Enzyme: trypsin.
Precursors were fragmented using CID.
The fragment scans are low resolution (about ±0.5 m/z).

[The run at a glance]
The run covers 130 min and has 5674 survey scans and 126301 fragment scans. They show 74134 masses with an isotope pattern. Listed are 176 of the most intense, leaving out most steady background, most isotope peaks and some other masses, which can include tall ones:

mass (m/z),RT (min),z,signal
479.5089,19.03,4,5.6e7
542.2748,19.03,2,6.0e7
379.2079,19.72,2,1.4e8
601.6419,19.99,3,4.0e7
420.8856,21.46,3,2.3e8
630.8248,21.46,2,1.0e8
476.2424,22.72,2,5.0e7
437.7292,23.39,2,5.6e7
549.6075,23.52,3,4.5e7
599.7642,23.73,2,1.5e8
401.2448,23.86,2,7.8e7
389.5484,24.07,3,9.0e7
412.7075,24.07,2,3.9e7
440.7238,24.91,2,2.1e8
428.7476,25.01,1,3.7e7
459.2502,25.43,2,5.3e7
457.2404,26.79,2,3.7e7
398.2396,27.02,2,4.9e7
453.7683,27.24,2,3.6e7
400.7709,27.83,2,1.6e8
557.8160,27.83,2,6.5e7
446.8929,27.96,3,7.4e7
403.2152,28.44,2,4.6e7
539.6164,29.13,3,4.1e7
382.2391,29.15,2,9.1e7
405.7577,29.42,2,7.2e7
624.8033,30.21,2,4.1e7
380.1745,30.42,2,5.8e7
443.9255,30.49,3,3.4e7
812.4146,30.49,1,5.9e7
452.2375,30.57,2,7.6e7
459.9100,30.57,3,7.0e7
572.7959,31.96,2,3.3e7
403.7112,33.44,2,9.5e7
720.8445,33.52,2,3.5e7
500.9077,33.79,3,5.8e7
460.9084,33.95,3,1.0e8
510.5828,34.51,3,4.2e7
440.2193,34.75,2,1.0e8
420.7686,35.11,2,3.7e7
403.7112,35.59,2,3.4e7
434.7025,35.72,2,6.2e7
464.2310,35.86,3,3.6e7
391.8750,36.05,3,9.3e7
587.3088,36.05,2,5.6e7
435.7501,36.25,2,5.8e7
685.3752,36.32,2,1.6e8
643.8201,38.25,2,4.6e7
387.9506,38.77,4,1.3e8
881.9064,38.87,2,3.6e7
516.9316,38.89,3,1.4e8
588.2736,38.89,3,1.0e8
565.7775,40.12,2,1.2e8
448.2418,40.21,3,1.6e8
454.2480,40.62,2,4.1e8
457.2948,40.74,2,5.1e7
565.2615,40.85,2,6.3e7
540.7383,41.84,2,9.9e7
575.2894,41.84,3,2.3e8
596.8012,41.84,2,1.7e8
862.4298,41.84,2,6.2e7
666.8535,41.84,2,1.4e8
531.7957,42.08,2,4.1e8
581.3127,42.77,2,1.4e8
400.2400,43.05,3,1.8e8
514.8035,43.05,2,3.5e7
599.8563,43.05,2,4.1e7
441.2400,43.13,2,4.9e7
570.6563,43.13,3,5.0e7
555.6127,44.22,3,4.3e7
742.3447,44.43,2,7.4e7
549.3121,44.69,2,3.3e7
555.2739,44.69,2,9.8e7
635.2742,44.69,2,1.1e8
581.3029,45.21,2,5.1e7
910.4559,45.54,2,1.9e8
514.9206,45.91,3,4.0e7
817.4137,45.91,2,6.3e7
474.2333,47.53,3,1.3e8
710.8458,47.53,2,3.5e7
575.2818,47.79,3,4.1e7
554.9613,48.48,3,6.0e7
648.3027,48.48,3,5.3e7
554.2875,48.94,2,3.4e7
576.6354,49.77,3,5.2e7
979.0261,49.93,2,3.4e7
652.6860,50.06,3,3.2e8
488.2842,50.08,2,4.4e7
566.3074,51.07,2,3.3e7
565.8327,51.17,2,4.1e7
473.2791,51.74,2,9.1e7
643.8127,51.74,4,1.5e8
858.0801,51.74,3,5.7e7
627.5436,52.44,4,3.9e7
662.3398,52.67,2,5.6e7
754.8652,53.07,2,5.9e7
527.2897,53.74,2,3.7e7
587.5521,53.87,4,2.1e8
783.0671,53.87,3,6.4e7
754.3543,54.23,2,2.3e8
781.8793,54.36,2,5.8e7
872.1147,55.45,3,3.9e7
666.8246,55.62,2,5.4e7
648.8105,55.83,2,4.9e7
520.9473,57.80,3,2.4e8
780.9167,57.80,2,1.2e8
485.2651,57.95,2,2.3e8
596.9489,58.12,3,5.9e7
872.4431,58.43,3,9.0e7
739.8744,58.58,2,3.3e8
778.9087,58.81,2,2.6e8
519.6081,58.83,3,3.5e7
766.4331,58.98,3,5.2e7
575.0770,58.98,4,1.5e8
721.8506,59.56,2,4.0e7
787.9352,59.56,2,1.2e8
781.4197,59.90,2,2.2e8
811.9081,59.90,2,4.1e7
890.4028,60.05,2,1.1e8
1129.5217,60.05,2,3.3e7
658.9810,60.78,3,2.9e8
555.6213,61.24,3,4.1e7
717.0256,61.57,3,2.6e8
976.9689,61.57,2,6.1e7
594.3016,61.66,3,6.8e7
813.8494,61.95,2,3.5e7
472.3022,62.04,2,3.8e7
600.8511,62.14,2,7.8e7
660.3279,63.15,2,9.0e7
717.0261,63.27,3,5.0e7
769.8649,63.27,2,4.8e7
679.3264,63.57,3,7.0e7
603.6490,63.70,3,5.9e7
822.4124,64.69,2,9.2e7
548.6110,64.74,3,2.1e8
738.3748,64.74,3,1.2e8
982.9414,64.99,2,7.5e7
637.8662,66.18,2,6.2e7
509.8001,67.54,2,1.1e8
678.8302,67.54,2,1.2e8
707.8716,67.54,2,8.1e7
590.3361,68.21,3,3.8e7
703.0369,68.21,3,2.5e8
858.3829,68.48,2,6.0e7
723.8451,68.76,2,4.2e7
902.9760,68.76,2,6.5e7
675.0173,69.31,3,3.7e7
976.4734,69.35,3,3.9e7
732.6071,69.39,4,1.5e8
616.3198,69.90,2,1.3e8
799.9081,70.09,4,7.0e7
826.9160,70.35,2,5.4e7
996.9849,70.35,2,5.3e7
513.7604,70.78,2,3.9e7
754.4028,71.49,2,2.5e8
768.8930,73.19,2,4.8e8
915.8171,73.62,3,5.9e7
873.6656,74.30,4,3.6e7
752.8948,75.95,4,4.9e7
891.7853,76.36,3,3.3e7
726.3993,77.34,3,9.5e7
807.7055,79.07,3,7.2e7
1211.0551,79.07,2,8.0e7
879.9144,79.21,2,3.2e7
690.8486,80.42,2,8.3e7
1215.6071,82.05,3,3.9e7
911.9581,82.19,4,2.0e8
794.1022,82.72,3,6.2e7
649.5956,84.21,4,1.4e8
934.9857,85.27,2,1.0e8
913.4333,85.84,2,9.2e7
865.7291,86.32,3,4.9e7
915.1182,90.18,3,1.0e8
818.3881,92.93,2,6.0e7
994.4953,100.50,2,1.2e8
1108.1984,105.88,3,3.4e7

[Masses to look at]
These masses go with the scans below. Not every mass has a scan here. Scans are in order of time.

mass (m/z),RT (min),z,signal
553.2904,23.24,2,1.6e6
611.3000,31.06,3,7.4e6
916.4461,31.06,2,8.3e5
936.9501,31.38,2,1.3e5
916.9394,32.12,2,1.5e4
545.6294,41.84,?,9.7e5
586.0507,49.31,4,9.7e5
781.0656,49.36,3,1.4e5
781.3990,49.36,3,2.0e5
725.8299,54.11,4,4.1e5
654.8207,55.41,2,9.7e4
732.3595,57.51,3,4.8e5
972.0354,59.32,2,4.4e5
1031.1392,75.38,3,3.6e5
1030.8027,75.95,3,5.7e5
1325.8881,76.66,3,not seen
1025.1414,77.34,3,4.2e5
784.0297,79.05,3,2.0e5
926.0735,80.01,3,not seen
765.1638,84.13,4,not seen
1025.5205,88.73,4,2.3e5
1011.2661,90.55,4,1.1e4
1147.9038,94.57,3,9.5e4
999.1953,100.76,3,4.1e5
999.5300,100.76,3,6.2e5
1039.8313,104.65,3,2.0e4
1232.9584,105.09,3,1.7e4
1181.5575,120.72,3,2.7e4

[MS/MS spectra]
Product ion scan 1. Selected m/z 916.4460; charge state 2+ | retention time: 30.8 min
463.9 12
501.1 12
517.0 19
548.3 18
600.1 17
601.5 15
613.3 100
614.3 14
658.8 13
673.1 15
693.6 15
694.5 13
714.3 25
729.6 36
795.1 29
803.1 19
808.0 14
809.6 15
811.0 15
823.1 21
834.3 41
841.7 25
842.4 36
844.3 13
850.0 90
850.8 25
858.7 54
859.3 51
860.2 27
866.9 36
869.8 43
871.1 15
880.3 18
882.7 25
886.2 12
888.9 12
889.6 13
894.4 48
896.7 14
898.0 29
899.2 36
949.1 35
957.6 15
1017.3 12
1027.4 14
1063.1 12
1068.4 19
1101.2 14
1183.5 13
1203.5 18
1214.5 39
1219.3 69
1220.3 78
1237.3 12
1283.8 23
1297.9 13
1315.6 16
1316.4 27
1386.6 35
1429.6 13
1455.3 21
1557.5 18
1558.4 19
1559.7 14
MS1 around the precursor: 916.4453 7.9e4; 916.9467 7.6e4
Peak assignments:
m/z 613.3: y5
m/z 714.3: y6 +T
m/z 842.4: y7 +K
m/z 1214.5: y10 +EQD
m/z 1315.6: y11 +T
m/z 1386.6: y12 +A
m/z 729.6: y13²⁺ +A
m/z 858.7: y15²⁺ +QM
m/z 517.0: b5
m/z 1219.3: b11
m/z 1316.4: b12 +P
m/z 1429.6: b13 +L
m/z 1557.5: b14 +Q
m/z 1068.4: y9-NH3
m/z 600.1: b6-H2O
m/z 658.8: b12²⁺ or y11²⁺
m/z 614.3: y5 13C
m/z 1558.4: b14 13C
Putative peptide: DQMAATEQDKTPLQQK (prob. 99%)

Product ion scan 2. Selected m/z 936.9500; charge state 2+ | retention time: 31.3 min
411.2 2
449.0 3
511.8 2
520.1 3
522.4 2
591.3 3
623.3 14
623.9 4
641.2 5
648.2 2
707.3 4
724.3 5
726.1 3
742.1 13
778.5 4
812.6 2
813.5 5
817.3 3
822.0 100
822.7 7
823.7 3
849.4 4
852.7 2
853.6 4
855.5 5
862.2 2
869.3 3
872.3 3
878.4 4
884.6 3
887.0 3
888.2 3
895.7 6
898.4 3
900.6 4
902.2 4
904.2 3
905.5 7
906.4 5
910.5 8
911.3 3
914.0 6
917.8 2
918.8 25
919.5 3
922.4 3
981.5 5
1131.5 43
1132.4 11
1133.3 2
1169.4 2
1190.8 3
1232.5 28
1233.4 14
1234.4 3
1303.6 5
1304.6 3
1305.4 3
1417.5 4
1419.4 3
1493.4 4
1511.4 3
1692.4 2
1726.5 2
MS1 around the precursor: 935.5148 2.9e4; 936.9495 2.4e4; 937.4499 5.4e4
Peak assignments:
m/z 449.0: y4
m/z 520.1: y5 +A
m/z 591.3: y6 +A
m/z 1131.5: y11
m/z 1232.5: y12 +T
m/z 1303.6: y13 +A
m/z 822.0: y16²⁺ +PQN
m/z 641.2: b6
m/z 742.1: b7 +T
m/z 1169.4: b11
m/z 623.3: b6-H2O
m/z 724.3: b7-H2O
m/z 1132.4: y11 13C
m/z 1233.4: y12 13C
m/z 1304.6: y13 13C
Putative peptide: ETPQNATPNESLAASSQK (prob. 99%)

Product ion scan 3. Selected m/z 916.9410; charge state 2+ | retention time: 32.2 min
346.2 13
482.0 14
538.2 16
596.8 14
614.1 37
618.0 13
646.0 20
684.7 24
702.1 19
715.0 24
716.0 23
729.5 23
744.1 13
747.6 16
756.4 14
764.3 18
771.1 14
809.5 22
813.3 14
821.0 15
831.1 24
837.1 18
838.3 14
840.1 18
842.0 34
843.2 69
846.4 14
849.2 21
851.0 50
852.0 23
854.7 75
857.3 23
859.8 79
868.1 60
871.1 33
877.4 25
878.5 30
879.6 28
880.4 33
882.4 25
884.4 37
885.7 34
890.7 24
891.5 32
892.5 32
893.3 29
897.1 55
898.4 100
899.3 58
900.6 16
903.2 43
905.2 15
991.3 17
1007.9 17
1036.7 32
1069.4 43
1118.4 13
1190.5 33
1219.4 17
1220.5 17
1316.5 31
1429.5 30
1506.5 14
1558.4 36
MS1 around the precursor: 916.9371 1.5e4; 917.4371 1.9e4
Peak assignments:
m/z 614.1: y5
m/z 715.0: y6 +T
m/z 843.2: y7 +K
m/z 1316.5: y11
m/z 859.8: y15²⁺
m/z 618.0: b6
m/z 1118.4: b10
m/z 1219.4: b11 +T
m/z 1429.5: b13 +PL
m/z 1558.4: b14 +Q(+0.98)
Putative peptide: DQMAATEQDKTPLQ(+0.98)QK (prob. 65%); else DQMAATEQDKTPLQQ(+0.98)K (prob. 30%)

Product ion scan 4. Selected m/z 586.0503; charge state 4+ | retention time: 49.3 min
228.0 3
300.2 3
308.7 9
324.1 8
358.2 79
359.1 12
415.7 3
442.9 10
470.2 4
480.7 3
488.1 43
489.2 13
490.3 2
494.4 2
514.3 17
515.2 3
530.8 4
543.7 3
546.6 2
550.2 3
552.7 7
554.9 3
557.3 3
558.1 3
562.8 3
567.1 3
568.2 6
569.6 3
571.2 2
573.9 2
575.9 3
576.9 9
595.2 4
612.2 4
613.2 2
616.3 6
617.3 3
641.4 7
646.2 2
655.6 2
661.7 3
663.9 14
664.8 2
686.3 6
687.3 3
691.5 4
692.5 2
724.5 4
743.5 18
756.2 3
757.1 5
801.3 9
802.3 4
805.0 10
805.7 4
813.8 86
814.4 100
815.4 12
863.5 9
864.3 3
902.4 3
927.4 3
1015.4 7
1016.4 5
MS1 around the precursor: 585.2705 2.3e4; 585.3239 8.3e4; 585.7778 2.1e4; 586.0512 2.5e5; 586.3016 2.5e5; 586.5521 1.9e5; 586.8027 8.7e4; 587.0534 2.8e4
Peak assignments:
m/z 359.1: y3 +AIR
m/z 488.1: y4 +E
m/z 616.3: y5 +K
m/z 308.7: y5²⁺
m/z 358.2: y6²⁺ +V
m/z 595.2: y10²⁺
m/z 663.9: y11²⁺ +H
m/z 514.3: y13³⁺ +TL
m/z 743.5: y19³⁺
m/z 571.2: b5
m/z 686.3: b6 +D
m/z 801.3: b7 +D
m/z 902.4: b8 +T
m/z 1015.4: b9 +L
m/z 576.9: b10²⁺ +H
m/z 641.4: b11²⁺ +E
m/z 813.8: b14²⁺ +TED
m/z 863.5: b15²⁺ +V
m/z 927.4: b16²⁺ +K
m/z 470.2: y4-H2O
m/z 805.0: b14-H2O²⁺
m/z 442.9: y11³⁺ or b8-H2O²⁺
m/z 489.2: y4 13C
m/z 617.3: y5 13C
m/z 687.3: b6 13C
m/z 802.3: b7 13C
m/z 1016.4: b9 13C
Putative peptide: LGLMRDDTLHETEDVKEAIR (prob. 99%)

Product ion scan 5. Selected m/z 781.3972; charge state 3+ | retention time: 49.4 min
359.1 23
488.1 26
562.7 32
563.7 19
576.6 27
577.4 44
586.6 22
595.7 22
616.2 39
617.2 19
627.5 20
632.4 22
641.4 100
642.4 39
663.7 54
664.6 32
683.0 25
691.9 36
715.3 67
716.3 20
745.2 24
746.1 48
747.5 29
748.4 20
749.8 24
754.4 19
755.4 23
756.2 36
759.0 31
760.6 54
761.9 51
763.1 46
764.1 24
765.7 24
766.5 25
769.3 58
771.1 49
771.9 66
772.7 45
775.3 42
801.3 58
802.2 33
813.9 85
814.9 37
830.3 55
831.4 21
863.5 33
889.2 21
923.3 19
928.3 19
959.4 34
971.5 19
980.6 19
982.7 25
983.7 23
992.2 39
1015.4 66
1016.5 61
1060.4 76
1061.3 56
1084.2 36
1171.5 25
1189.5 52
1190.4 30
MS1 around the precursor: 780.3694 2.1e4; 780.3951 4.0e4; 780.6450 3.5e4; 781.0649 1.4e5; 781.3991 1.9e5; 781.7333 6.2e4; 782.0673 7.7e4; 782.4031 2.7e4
Peak assignments:
m/z 359.1: y3 +AIR
m/z 488.1: y4 +E
m/z 616.2: y5 +K
m/z 715.3: y6 +V
m/z 830.3: y7 +D
m/z 959.4: y8 +E
m/z 1060.4: y9 +T
m/z 1189.5: y10 +E
m/z 595.7: y10²⁺
m/z 663.7: y11²⁺ +H
m/z 771.1: y13²⁺ +TL
m/z 801.3: b7
m/z 1015.4: b9 +TL
m/z 576.6: b10²⁺ +H
m/z 641.4: b11²⁺ +E
m/z 691.9: b12²⁺ +T
m/z 756.2: b13²⁺ +E
m/z 813.9: b14²⁺ +D
m/z 863.5: b15²⁺ +V
m/z 992.2: b17²⁺ +KE
m/z 1084.2: b19²⁺ +AI
m/z 1171.5: y10-H2O
m/z 632.4: b11-H2O²⁺
m/z 747.5: b13-H2O²⁺
m/z 775.3: precursor-H2O³⁺
m/z 617.2: y5 13C
m/z 716.3: y6 13C
m/z 802.2: b7 13C
m/z 831.4: y7 13C
m/z 1061.3: y9 13C
m/z 1190.4: y10 13C
Putative peptide: LGLMRDDTLHETEDVKEAIR at M+1 (prob. 90%)

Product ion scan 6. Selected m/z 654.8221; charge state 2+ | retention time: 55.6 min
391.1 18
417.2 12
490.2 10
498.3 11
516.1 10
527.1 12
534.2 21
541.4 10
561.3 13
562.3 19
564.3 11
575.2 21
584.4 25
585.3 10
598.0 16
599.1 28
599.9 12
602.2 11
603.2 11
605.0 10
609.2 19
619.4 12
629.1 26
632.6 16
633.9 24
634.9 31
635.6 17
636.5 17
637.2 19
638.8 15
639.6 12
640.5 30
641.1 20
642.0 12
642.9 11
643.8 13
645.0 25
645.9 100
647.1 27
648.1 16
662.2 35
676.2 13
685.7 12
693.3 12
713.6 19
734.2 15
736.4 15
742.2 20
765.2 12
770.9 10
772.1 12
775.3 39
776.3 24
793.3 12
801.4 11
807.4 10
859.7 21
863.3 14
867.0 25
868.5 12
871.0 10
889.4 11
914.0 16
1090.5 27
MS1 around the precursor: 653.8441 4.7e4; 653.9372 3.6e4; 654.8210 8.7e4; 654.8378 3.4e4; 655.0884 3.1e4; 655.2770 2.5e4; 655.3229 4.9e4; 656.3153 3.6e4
Peak assignments:
m/z 575.2: y5
m/z 662.2: y6 +S
m/z 775.3: y7 +L
m/z 1090.5: y10 +TDV
m/z 534.2: b5
m/z 734.2: b7 +LS
m/z 516.1: b5-H2O
m/z 645.9: precursor-H2O²⁺
m/z 776.3: y7 13C
Putative peptide: SMTDVLSAEDIK (prob. 90%)

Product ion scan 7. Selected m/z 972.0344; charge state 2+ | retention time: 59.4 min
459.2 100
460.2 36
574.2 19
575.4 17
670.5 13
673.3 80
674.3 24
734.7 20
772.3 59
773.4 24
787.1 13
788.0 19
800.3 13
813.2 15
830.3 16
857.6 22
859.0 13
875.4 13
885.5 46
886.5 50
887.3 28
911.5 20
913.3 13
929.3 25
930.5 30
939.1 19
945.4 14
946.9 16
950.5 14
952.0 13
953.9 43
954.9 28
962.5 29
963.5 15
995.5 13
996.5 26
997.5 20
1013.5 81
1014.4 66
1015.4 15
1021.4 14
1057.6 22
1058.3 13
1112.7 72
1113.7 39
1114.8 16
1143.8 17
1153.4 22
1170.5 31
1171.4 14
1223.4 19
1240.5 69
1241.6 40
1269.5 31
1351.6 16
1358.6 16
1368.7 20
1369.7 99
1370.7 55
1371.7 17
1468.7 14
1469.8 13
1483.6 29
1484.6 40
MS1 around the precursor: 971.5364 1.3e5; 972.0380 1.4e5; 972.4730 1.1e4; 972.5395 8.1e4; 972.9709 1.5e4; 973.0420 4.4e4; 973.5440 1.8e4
Peak assignments:
m/z 885.5: y8
m/z 1269.5: y12
m/z 857.6: b8-NH3
m/z 575.4: y5 or b5
m/z 1368.7: b13 or y13
Putative peptide: QHAHTVLSSPPRGTVSLR (prob. 90%)

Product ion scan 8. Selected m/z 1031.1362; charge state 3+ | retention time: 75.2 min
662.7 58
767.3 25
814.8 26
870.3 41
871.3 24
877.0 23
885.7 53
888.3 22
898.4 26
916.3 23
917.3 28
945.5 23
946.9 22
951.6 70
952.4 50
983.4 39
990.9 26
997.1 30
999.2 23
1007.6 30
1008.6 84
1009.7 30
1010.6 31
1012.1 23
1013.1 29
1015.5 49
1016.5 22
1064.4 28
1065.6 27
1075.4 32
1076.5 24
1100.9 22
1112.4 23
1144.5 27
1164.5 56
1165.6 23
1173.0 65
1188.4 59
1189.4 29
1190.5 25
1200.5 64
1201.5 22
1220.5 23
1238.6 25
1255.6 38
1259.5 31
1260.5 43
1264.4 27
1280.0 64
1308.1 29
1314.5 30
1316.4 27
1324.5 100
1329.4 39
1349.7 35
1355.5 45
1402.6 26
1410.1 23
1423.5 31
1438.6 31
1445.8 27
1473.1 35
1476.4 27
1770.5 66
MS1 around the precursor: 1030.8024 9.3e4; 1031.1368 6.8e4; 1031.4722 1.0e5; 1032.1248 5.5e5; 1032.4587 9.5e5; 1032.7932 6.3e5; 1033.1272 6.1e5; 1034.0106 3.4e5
Peak assignments:
m/z 870.3: y7
m/z 983.4: y8 +I
m/z 1200.5: y10 +GC(+57.02)
m/z 1402.6: y12 +SN(+0.98)
m/z 916.3: y16²⁺
m/z 951.6: y17²⁺ +A
m/z 1008.6: y18²⁺ +L
m/z 1100.9: y20²⁺ +AL
m/z 1075.4: b9
m/z 1188.4: b10 +L
m/z 1259.5: b11 +A
m/z 1316.4: b12 +G
m/z 1314.5: b23²⁺
m/z 1349.7: b24²⁺ +A
m/z 1423.5: b25²⁺ +F
m/z 1473.1: b26²⁺ +V
m/z 814.8: y14-H2O²⁺
m/z 888.3: b16²⁺ or y15²⁺
m/z 871.3: y7 13C
m/z 1076.5: b9 13C
m/z 1189.4: b10 13C
m/z 1201.5: y10 13C
Putative peptide: M(+15.99)KEEEVEALLAGQEDSN(+0.98)GC(+57.02)INYEAFVK at M+1 (prob. 50%); else M(+15.99)KEEEVEALLAGQ(+0.98)EDSN(+0.98)GC(+57.02)INYEAFVK (prob. 25%); else M(+15.99)KEEEVEALLAGQEDSNGC(+57.02)IN(+0.98)YEAFVK at M+1 (prob. 10%)

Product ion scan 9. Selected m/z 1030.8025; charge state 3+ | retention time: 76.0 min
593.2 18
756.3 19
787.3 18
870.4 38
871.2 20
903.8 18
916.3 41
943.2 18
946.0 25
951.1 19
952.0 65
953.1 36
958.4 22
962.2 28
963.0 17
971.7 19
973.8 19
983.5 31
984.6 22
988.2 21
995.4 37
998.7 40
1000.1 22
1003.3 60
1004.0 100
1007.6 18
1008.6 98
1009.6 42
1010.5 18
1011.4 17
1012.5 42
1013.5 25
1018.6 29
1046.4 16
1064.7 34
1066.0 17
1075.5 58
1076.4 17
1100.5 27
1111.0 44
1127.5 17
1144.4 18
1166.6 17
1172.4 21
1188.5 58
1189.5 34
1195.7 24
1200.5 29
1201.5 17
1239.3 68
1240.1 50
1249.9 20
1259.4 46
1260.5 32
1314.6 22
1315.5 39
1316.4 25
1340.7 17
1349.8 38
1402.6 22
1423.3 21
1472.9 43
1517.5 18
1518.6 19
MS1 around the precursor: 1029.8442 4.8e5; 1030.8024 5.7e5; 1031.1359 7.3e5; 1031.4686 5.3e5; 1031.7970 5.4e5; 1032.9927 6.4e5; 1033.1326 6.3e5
Peak assignments:
m/z 593.2: y5
m/z 756.3: y6 +Y
m/z 870.4: y7 +N
m/z 983.5: y8 +I
m/z 1200.5: y10 +GC(+57.02)
m/z 1315.5: y11 +N(+0.98)
m/z 1402.6: y12 +S
m/z 1517.5: y13 +D
m/z 916.3: y16²⁺ +GQE
m/z 952.0: y17²⁺ +A
m/z 1008.6: y18²⁺ +L
m/z 1064.7: y19²⁺ +L
m/z 1100.5: y20²⁺ +A
m/z 962.2: b8
m/z 1075.5: b9 +L
m/z 1188.5: b10 +L
m/z 1259.4: b11 +A
m/z 787.3: b14²⁺ +GQE
m/z 946.0: b17²⁺ +DSN(+0.98)
m/z 1111.0: b20²⁺ +GC(+57.02)I
m/z 1349.8: b24²⁺
m/z 1423.3: b25²⁺ +F
m/z 1472.9: b26²⁺ +V
m/z 1340.7: b24-H2O²⁺
m/z 871.2: y7 13C
m/z 984.6: y8 13C
m/z 1076.4: b9 13C
m/z 1189.5: b10 13C
m/z 1201.5: y10 13C
m/z 1260.5: b11 13C
m/z 1316.4: y11 13C
m/z 1518.6: y13 13C
Putative peptide: M(+15.99)KEEEVEALLAGQEDSN(+0.98)GC(+57.02)INYEAFVK (prob. 90%); else M(+15.99)KEEEVEALLAGQEDSNGC(+57.02)IN(+0.98)YEAFVK (prob. 5%)

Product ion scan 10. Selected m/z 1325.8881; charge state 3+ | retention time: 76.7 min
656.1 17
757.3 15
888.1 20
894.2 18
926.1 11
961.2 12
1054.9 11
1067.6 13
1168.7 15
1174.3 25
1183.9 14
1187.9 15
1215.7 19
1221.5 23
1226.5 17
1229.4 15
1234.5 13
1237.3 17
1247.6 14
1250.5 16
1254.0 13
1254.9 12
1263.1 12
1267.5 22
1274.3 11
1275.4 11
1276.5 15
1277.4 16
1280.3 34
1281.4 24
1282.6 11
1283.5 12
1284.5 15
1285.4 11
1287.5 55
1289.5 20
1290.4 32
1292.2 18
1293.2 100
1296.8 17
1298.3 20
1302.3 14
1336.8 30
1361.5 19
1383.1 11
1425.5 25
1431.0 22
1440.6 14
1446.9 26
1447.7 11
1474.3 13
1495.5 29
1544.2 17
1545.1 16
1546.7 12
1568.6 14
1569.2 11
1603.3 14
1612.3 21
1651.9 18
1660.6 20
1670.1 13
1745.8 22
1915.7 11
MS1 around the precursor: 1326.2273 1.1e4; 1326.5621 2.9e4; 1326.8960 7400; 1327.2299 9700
Peak assignments: no ion series assigned
Putative peptide: no confident match

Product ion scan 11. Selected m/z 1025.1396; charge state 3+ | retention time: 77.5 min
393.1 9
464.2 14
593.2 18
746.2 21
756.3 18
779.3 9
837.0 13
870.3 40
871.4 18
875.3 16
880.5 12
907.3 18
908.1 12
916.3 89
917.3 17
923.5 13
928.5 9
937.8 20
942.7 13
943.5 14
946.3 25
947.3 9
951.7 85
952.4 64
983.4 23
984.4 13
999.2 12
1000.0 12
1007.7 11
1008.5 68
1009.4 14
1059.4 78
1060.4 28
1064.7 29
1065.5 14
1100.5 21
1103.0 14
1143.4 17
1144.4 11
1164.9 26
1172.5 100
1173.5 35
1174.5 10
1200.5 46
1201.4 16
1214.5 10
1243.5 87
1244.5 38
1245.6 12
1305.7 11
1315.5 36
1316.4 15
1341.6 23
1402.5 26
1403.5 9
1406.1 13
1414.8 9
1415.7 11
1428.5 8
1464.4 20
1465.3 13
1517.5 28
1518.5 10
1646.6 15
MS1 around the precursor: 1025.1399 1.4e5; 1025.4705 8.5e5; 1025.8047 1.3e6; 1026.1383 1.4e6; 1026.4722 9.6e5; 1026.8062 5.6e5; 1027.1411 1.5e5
Relative to scan 9, the neutral mass is about 16.99 Da lighter. Shared peaks include that scan's y7, y8, y10, y16²⁺, y17²⁺, y18²⁺, y19²⁺ and y20²⁺. Shifted by that mass, divided by the ion's charge: scan 9's b25²⁺ to 1414.8, b26²⁺ to 1464.4.
Peak assignments:
m/z 393.1: y3 +FVK
m/z 464.2: y4 +A
m/z 593.2: y5 +E
m/z 756.3: y6 +Y
m/z 870.3: y7 +N
m/z 983.4: y8 +I
m/z 1143.4: y9 +C(+57.02)
m/z 1200.5: y10 +G
m/z 916.3: y16²⁺
m/z 951.7: y17²⁺ +A
m/z 1008.5: y18²⁺ +L
m/z 1064.7: y19²⁺ +L
m/z 1100.5: y20²⁺ +A
m/z 1164.9: y21²⁺ +E
m/z 1214.5: y22²⁺ +V
m/z 746.2: b6
m/z 875.3: b7 +E
m/z 946.3: b8 +A
m/z 1059.4: b9 +L
m/z 1172.5: b10 +L
m/z 1243.5: b11 +A
m/z 1428.5: b13 +GQ
m/z 779.3: b14²⁺ +E
m/z 837.0: b15²⁺ +D
m/z 880.5: b16²⁺ +S
m/z 1103.0: b20²⁺
m/z 1305.7: b23²⁺ +NYE
m/z 1414.8: b25²⁺ +AF
m/z 1464.4: b26²⁺ +V
m/z 928.5: b17-H2O²⁺
m/z 871.4: y7 13C
m/z 947.3: b8 13C
m/z 984.4: y8 13C
m/z 1060.4: b9 13C
m/z 1144.4: y9 13C
m/z 1173.5: b10 13C
m/z 1201.4: y10 13C
m/z 1244.5: b11 13C
Putative peptide: MKEEEVEALLAGQEDSNGC(+57.02)INYEAFVK (prob. 99%)

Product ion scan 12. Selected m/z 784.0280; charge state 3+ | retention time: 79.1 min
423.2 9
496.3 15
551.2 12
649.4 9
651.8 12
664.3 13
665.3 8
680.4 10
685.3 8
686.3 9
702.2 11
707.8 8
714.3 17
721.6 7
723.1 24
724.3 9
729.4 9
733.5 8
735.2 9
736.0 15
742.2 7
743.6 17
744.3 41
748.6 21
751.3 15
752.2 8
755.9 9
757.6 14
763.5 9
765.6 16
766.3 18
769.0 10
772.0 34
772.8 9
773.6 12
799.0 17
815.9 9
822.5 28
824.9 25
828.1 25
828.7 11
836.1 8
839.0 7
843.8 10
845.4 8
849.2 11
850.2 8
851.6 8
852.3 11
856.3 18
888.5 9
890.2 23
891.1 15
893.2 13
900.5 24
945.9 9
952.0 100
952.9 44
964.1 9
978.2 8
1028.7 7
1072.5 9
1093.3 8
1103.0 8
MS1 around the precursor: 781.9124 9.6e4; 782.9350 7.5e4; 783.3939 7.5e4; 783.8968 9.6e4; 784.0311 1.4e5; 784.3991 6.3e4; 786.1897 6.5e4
Peak assignments:
m/z 423.2: y3 +EFK
m/z 551.2: y4 +Q
m/z 664.3: y5 +I
m/z 707.8: y11²⁺
m/z 751.3: y12²⁺ +S
m/z 824.9: y13²⁺ +F
m/z 702.2: b8
m/z 729.4: b14²⁺
m/z 843.8: b16²⁺ +TQ
m/z 900.5: b17²⁺ +I
m/z 685.3: b8-NH3
m/z 1093.3: b20-H2O²⁺
Putative peptide: GAEGSSNVFSMFDQTQIQEFK (prob. 90%)

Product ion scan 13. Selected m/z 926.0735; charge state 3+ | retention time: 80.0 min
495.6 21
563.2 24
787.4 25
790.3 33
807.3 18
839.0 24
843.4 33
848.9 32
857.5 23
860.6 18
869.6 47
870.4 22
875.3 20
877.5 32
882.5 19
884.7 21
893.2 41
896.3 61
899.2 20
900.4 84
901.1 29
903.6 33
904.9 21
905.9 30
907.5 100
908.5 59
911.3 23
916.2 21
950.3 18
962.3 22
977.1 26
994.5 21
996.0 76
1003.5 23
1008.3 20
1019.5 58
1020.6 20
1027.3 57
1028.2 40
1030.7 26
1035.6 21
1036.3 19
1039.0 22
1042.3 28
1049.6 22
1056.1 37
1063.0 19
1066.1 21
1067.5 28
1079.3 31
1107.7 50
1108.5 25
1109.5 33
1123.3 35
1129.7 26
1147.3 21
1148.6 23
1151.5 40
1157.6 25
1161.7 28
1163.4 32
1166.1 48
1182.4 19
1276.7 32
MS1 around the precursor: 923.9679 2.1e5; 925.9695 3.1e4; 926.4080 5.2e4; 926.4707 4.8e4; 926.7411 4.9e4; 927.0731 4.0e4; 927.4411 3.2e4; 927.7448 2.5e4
Peak assignments:
m/z 563.2: y4
m/z 790.3: y6 +NI
m/z 877.5: y7 +S
m/z 1008.3: y8 +M
m/z 1123.3: y9 +D
m/z 857.5: y14²⁺
m/z 962.3: b9
m/z 884.7: b16²⁺
m/z 950.3: b17²⁺ +M
m/z 1107.7: b20²⁺ +SNI
m/z 1147.3: b11-NH3
Putative peptide: EAQNTCAMLTTFNEVDMSNIQEMR (prob. 90%)

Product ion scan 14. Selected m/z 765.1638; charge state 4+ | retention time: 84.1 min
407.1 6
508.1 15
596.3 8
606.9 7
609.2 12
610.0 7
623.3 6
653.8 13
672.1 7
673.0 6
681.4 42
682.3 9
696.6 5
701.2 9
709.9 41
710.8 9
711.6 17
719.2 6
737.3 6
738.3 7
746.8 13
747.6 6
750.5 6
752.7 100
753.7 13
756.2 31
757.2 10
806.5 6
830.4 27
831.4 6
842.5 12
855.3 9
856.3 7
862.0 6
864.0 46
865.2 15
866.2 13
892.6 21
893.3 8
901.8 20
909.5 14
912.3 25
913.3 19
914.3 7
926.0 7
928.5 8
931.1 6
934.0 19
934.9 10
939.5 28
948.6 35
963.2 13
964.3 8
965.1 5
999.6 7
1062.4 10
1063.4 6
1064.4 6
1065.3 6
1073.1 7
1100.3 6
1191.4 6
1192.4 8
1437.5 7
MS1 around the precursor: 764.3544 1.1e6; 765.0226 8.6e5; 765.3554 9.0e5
Peak assignments:
m/z 934.0: y17²⁺
m/z 596.3: b11²⁺
m/z 806.5: a8
Putative peptide: NLSLGLHVEVEPSVFFTRVSTLPATSTR (prob. 45%)

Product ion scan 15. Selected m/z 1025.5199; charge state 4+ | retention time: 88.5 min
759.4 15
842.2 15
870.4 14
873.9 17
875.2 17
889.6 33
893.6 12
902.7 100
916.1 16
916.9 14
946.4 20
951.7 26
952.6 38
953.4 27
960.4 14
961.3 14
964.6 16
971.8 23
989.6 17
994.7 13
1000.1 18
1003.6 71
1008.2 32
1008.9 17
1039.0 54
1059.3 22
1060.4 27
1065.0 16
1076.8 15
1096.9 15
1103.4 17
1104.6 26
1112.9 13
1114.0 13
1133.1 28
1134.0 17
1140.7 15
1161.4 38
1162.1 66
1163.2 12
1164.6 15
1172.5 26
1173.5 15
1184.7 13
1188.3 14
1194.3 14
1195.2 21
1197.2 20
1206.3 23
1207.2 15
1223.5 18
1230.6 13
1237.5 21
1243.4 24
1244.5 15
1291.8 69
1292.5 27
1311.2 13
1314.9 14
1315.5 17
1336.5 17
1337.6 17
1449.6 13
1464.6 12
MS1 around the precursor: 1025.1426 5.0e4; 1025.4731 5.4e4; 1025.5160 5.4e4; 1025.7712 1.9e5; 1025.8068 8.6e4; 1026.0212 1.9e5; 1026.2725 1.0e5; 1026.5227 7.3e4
Peak assignments:
m/z 902.7: y16²⁺
m/z 1003.6: y18²⁺ +TT
m/z 1039.0: y19²⁺ +A
m/z 1104.6: y20²⁺ +M
m/z 1133.1: y21²⁺ +G
m/z 1161.4: y22²⁺ +G
m/z 1197.2: y23²⁺ +A
m/z 989.6: b8
m/z 1060.4: b9 +A
m/z 1223.5: b10 +Y
m/z 1336.5: b11 +I
m/z 889.6: b15²⁺
m/z 994.7: y8 or y18-H2O²⁺
m/z 1291.8: b24²⁺ or y35³⁺
m/z 1337.6: b11 13C
Putative peptide: LLYEC(+57.02)NPVAYIIEQAGGMATTGTQPVLDVKPESIHQR (prob. 99%)

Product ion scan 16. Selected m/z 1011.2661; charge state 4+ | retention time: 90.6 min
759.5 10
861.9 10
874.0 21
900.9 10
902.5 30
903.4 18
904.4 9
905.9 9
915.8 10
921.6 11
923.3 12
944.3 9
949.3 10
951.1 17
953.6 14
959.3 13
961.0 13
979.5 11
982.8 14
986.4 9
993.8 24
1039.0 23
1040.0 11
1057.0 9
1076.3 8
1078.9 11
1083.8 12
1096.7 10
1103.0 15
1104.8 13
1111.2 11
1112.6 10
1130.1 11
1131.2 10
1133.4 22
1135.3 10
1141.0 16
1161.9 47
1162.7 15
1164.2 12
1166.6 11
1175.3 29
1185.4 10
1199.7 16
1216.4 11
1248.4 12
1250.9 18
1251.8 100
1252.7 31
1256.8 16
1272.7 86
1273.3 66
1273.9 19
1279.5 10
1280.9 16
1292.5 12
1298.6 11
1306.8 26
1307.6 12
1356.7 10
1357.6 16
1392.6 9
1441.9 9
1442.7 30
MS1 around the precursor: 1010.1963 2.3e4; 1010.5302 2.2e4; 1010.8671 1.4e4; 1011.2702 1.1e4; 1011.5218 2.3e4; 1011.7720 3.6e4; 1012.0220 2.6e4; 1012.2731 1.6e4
Against scan 15, the neutral mass is about 57.02 Da lighter. The peaks in common include that scan's y16²⁺, y19²⁺, y20²⁺, y21²⁺ and y22²⁺. Shifted by that mass: scan 15's b10 to 1166.6, b11 to 1279.5.
Peak assignments:
m/z 902.5: y16²⁺
m/z 1039.0: y19²⁺ +ATT
m/z 1104.8: y20²⁺ +M
m/z 1133.4: y21²⁺ +G
m/z 1161.9: y22²⁺ +G
m/z 1272.7: y35³⁺
m/z 1166.6: b10
m/z 1279.5: b11 +I
Putative peptide: LLYECNPVAYIIEQAGGMATTGTQPVLDVKPESIHQR (prob. 90%)

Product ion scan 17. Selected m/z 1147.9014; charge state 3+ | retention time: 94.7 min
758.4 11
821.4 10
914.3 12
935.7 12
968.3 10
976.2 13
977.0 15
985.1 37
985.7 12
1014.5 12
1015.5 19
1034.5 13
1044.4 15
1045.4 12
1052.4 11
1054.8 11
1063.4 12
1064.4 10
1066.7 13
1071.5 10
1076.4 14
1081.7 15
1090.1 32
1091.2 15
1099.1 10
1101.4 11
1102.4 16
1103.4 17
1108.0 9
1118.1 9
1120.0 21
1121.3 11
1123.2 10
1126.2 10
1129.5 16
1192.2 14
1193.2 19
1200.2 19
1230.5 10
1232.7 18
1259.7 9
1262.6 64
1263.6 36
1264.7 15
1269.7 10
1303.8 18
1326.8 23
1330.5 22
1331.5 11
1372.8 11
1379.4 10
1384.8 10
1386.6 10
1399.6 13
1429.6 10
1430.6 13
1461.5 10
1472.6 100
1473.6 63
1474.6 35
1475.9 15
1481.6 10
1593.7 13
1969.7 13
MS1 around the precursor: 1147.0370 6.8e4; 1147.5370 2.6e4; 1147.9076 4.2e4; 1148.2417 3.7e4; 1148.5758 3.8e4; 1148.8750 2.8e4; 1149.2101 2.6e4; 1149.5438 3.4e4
Peak assignments:
m/z 1066.7: y9
m/z 1262.6: y11 +PV
m/z 1472.6: y13 +PI
m/z 1044.4: b9
m/z 985.1: b17²⁺
m/z 1090.1: b19²⁺ +PI
m/z 1481.6: b13-H2O
m/z 976.2: b17-H2O²⁺
m/z 1045.4: b9 13C
m/z 1263.6: y11 13C
m/z 1473.6: y13 13C
Putative peptide: SNDKELEEVNLNNIQDIPIPVLSDLC(+57.02)EAMK at M+1 (prob. 25%)

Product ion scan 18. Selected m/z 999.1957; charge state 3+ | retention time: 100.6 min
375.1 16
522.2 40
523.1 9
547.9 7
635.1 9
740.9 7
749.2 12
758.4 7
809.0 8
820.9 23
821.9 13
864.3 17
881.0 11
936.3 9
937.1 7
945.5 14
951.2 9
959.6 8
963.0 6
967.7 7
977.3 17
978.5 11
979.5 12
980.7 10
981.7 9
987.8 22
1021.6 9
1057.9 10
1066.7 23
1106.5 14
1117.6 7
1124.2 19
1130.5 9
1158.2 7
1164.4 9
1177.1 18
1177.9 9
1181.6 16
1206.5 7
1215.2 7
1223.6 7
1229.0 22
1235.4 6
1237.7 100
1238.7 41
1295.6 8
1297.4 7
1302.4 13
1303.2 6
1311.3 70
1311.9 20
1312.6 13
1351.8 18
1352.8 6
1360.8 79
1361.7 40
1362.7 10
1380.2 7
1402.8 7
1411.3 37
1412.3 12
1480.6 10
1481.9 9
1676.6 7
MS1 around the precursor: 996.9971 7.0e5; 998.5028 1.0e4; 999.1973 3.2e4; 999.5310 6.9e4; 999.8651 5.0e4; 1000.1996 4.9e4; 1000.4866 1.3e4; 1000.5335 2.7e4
Peak assignments:
m/z 375.1: y3 +VTR
m/z 522.2: y4 +F
m/z 635.1: y5 +I
m/z 749.2: y6 +N
m/z 864.3: y7 +D
m/z 977.3: y8 +L
m/z 1106.5: y9 +E
m/z 1235.4: y10 +E
m/z 1480.6: y13 +TGS
m/z 740.9: y13²⁺
m/z 758.4: b13²⁺
m/z 809.0: b14²⁺ +T
m/z 881.0: b16²⁺ +GS
m/z 945.5: b17²⁺ +E
m/z 1066.7: b19²⁺ +EL
m/z 1124.2: b20²⁺ +D
m/z 1181.6: b21²⁺ +N
m/z 1237.7: b22²⁺ +I
m/z 1311.3: b23²⁺ +F
m/z 1360.8: b24²⁺ +V
m/z 1411.3: b25²⁺ +T
m/z 936.3: b17-H2O²⁺
m/z 1351.8: b24-H2O²⁺
m/z 1057.9: b19-NH3²⁺ or b19-H2O²⁺
m/z 523.1: y4 13C
m/z 978.5: y8 13C
Putative peptide: KLQPNLYVVAELFTGSEELDNIFVTR (prob. 90%)

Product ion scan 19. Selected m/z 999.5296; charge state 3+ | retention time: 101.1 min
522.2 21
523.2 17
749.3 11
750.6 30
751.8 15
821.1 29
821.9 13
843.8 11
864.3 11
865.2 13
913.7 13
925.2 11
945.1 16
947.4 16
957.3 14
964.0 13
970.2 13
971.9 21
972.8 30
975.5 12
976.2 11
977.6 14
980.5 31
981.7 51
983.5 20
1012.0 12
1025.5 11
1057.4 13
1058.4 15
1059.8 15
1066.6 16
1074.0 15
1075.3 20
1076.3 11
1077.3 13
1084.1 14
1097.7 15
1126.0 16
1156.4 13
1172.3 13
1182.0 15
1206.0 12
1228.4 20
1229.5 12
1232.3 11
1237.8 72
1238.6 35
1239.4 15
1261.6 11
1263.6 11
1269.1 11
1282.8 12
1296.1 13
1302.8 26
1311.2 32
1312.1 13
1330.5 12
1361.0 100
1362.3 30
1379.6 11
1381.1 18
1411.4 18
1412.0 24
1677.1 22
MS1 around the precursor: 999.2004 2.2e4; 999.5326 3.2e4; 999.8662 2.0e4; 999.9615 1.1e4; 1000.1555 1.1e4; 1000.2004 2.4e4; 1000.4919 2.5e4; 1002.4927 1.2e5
Peak assignments:
m/z 522.2: y4
m/z 749.3: y6 +NI
m/z 864.3: y7 +D
m/z 977.6: y8 +L
m/z 1379.6: y12
m/z 1066.6: b19²⁺
m/z 1237.8: b22²⁺ +DNI
m/z 1311.2: b23²⁺ +F
m/z 1361.0: b24²⁺ +V
m/z 1411.4: b25²⁺ +T
m/z 1172.3: b21-H2O²⁺
Putative peptide: KLQPNLYVVAELFTGSEELDNIFVTR at M+1 (prob. 65%)

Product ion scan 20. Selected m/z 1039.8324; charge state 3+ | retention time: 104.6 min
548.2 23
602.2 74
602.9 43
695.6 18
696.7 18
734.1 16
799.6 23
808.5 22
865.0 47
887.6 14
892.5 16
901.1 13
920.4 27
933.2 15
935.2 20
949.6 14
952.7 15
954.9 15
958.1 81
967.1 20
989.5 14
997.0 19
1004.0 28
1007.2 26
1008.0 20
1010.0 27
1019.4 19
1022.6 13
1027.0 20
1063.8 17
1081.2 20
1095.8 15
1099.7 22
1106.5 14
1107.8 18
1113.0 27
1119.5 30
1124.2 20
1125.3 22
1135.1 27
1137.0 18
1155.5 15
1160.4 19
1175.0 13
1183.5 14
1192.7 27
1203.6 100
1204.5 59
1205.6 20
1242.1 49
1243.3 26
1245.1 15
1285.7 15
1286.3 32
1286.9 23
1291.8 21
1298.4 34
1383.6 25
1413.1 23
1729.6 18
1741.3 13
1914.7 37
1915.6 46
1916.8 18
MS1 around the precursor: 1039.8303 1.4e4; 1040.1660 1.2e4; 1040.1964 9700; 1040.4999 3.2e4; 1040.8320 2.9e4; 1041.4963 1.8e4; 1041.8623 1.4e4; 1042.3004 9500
Peak assignments:
m/z 548.2: y4
m/z 920.4: y7 +WGE
m/z 1106.5: y8 +W
m/z 1203.6: y9 +P
m/z 602.2: y9²⁺
m/z 808.5: b14²⁺
m/z 865.0: b15²⁺ +L
m/z 1914.7: b16 +W
m/z 958.1: b16²⁺
m/z 1099.7: b18²⁺ +PW
m/z 1192.7: b19²⁺ +W
m/z 1285.7: b21²⁺ +GE
m/z 1022.6: y16-H2O²⁺
m/z 1183.5: b19-H2O²⁺
m/z 734.1: y6 or y17³⁺
m/z 1204.5: y9 13C
m/z 1915.6: b16 13C
Putative peptide: LAMFILDDHDTDLDLWPWWGEPIYR (prob. 90%)

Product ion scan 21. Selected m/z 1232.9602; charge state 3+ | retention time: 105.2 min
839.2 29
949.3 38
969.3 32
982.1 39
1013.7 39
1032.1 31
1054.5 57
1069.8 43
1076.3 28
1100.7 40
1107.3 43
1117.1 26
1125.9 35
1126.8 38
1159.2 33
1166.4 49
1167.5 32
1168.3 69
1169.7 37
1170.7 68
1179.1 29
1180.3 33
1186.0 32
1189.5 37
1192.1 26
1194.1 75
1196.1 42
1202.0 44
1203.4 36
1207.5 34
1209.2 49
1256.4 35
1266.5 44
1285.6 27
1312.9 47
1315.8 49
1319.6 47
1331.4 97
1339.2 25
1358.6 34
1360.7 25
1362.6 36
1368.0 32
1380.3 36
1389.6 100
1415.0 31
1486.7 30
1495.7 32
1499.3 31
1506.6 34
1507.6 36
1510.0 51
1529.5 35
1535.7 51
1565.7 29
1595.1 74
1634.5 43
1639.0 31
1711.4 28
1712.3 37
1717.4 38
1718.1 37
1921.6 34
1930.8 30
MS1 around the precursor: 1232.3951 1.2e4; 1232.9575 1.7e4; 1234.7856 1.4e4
Peak assignments: no ion series assigned
Putative peptide: no reliable match

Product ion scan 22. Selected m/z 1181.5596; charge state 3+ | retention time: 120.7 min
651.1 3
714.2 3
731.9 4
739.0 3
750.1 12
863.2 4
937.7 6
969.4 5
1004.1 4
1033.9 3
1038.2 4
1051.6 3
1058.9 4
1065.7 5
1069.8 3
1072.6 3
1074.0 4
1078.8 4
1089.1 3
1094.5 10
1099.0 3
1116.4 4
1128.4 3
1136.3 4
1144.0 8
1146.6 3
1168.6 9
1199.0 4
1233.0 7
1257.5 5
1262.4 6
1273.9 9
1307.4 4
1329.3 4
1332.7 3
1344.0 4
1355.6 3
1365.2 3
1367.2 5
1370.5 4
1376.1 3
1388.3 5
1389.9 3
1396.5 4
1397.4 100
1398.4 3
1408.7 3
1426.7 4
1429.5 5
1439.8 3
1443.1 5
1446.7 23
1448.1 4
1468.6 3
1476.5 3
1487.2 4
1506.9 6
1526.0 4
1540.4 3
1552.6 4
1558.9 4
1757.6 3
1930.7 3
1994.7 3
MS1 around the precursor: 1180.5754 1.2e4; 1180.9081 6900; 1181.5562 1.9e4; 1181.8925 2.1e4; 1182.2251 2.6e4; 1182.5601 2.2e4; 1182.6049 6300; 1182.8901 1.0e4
Peak assignments:
m/z 937.7: y16²⁺
m/z 1094.5: y19²⁺ +GQE
m/z 1144.0: y20²⁺ +V
m/z 1397.4: y24²⁺
m/z 1446.7: y25²⁺ +V
m/z 750.1: b7
m/z 1355.6: b12
Putative peptide: N(+0.98)GYTTIVPDFFVGQEPWDPAGDWSTFPAWLK (prob. 80%)

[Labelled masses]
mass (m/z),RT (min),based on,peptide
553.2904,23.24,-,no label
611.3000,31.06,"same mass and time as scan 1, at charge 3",DQMAATEQDKTPLQQK
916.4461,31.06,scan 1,DQMAATEQDKTPLQQK
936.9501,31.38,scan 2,ETPQNATPNESLAASSQK
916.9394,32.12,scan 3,DQMAATEQDKTPLQ(+0.98)QK (site uncertain)
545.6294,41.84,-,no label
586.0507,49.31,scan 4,LGLMRDDTLHETEDVKEAIR
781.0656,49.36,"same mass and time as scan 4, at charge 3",LGLMRDDTLHETEDVKEAIR
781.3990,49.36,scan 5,LGLMRDDTLHETEDVKEAIR at M+1
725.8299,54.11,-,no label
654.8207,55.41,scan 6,SMTDVLSAEDIK
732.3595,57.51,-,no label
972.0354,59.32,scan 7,QHAHTVLSSPPRGTVSLR
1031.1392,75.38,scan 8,M(+15.99)KEEEVEALLAGQEDSN(+0.98)GC(+57.02)INYEAFVK at M+1 (modification uncertain)
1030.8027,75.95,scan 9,M(+15.99)KEEEVEALLAGQEDSN(+0.98)GC(+57.02)INYEAFVK (site uncertain)
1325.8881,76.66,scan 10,no label
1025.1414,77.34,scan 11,MKEEEVEALLAGQEDSNGC(+57.02)INYEAFVK
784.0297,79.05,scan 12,GAEGSSNVFSMFDQTQIQEFK
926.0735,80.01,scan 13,EAQNTCAMLTTFNEVDMSNIQEMR
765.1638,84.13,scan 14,NLSLGLHVEVEPSVFFTRVSTLPATSTR (only a guess)
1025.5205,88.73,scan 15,LLYEC(+57.02)NPVAYIIEQAGGMATTGTQPVLDVKPESIHQR
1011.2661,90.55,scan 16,LLYECNPVAYIIEQAGGMATTGTQPVLDVKPESIHQR
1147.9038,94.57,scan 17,SNDKELEEVNLNNIQDIPIPVLSDLC(+57.02)EAMK at M+1 (only a guess)
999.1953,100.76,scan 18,KLQPNLYVVAELFTGSEELDNIFVTR
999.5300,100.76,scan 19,KLQPNLYVVAELFTGSEELDNIFVTR at M+1 (uncertain)
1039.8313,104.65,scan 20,LAMFILDDHDTDLDLWPWWGEPIYR
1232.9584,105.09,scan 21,no label
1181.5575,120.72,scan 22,N(+0.98)GYTTIVPDFFVGQEPWDPAGDWSTFPAWLK (uncertain)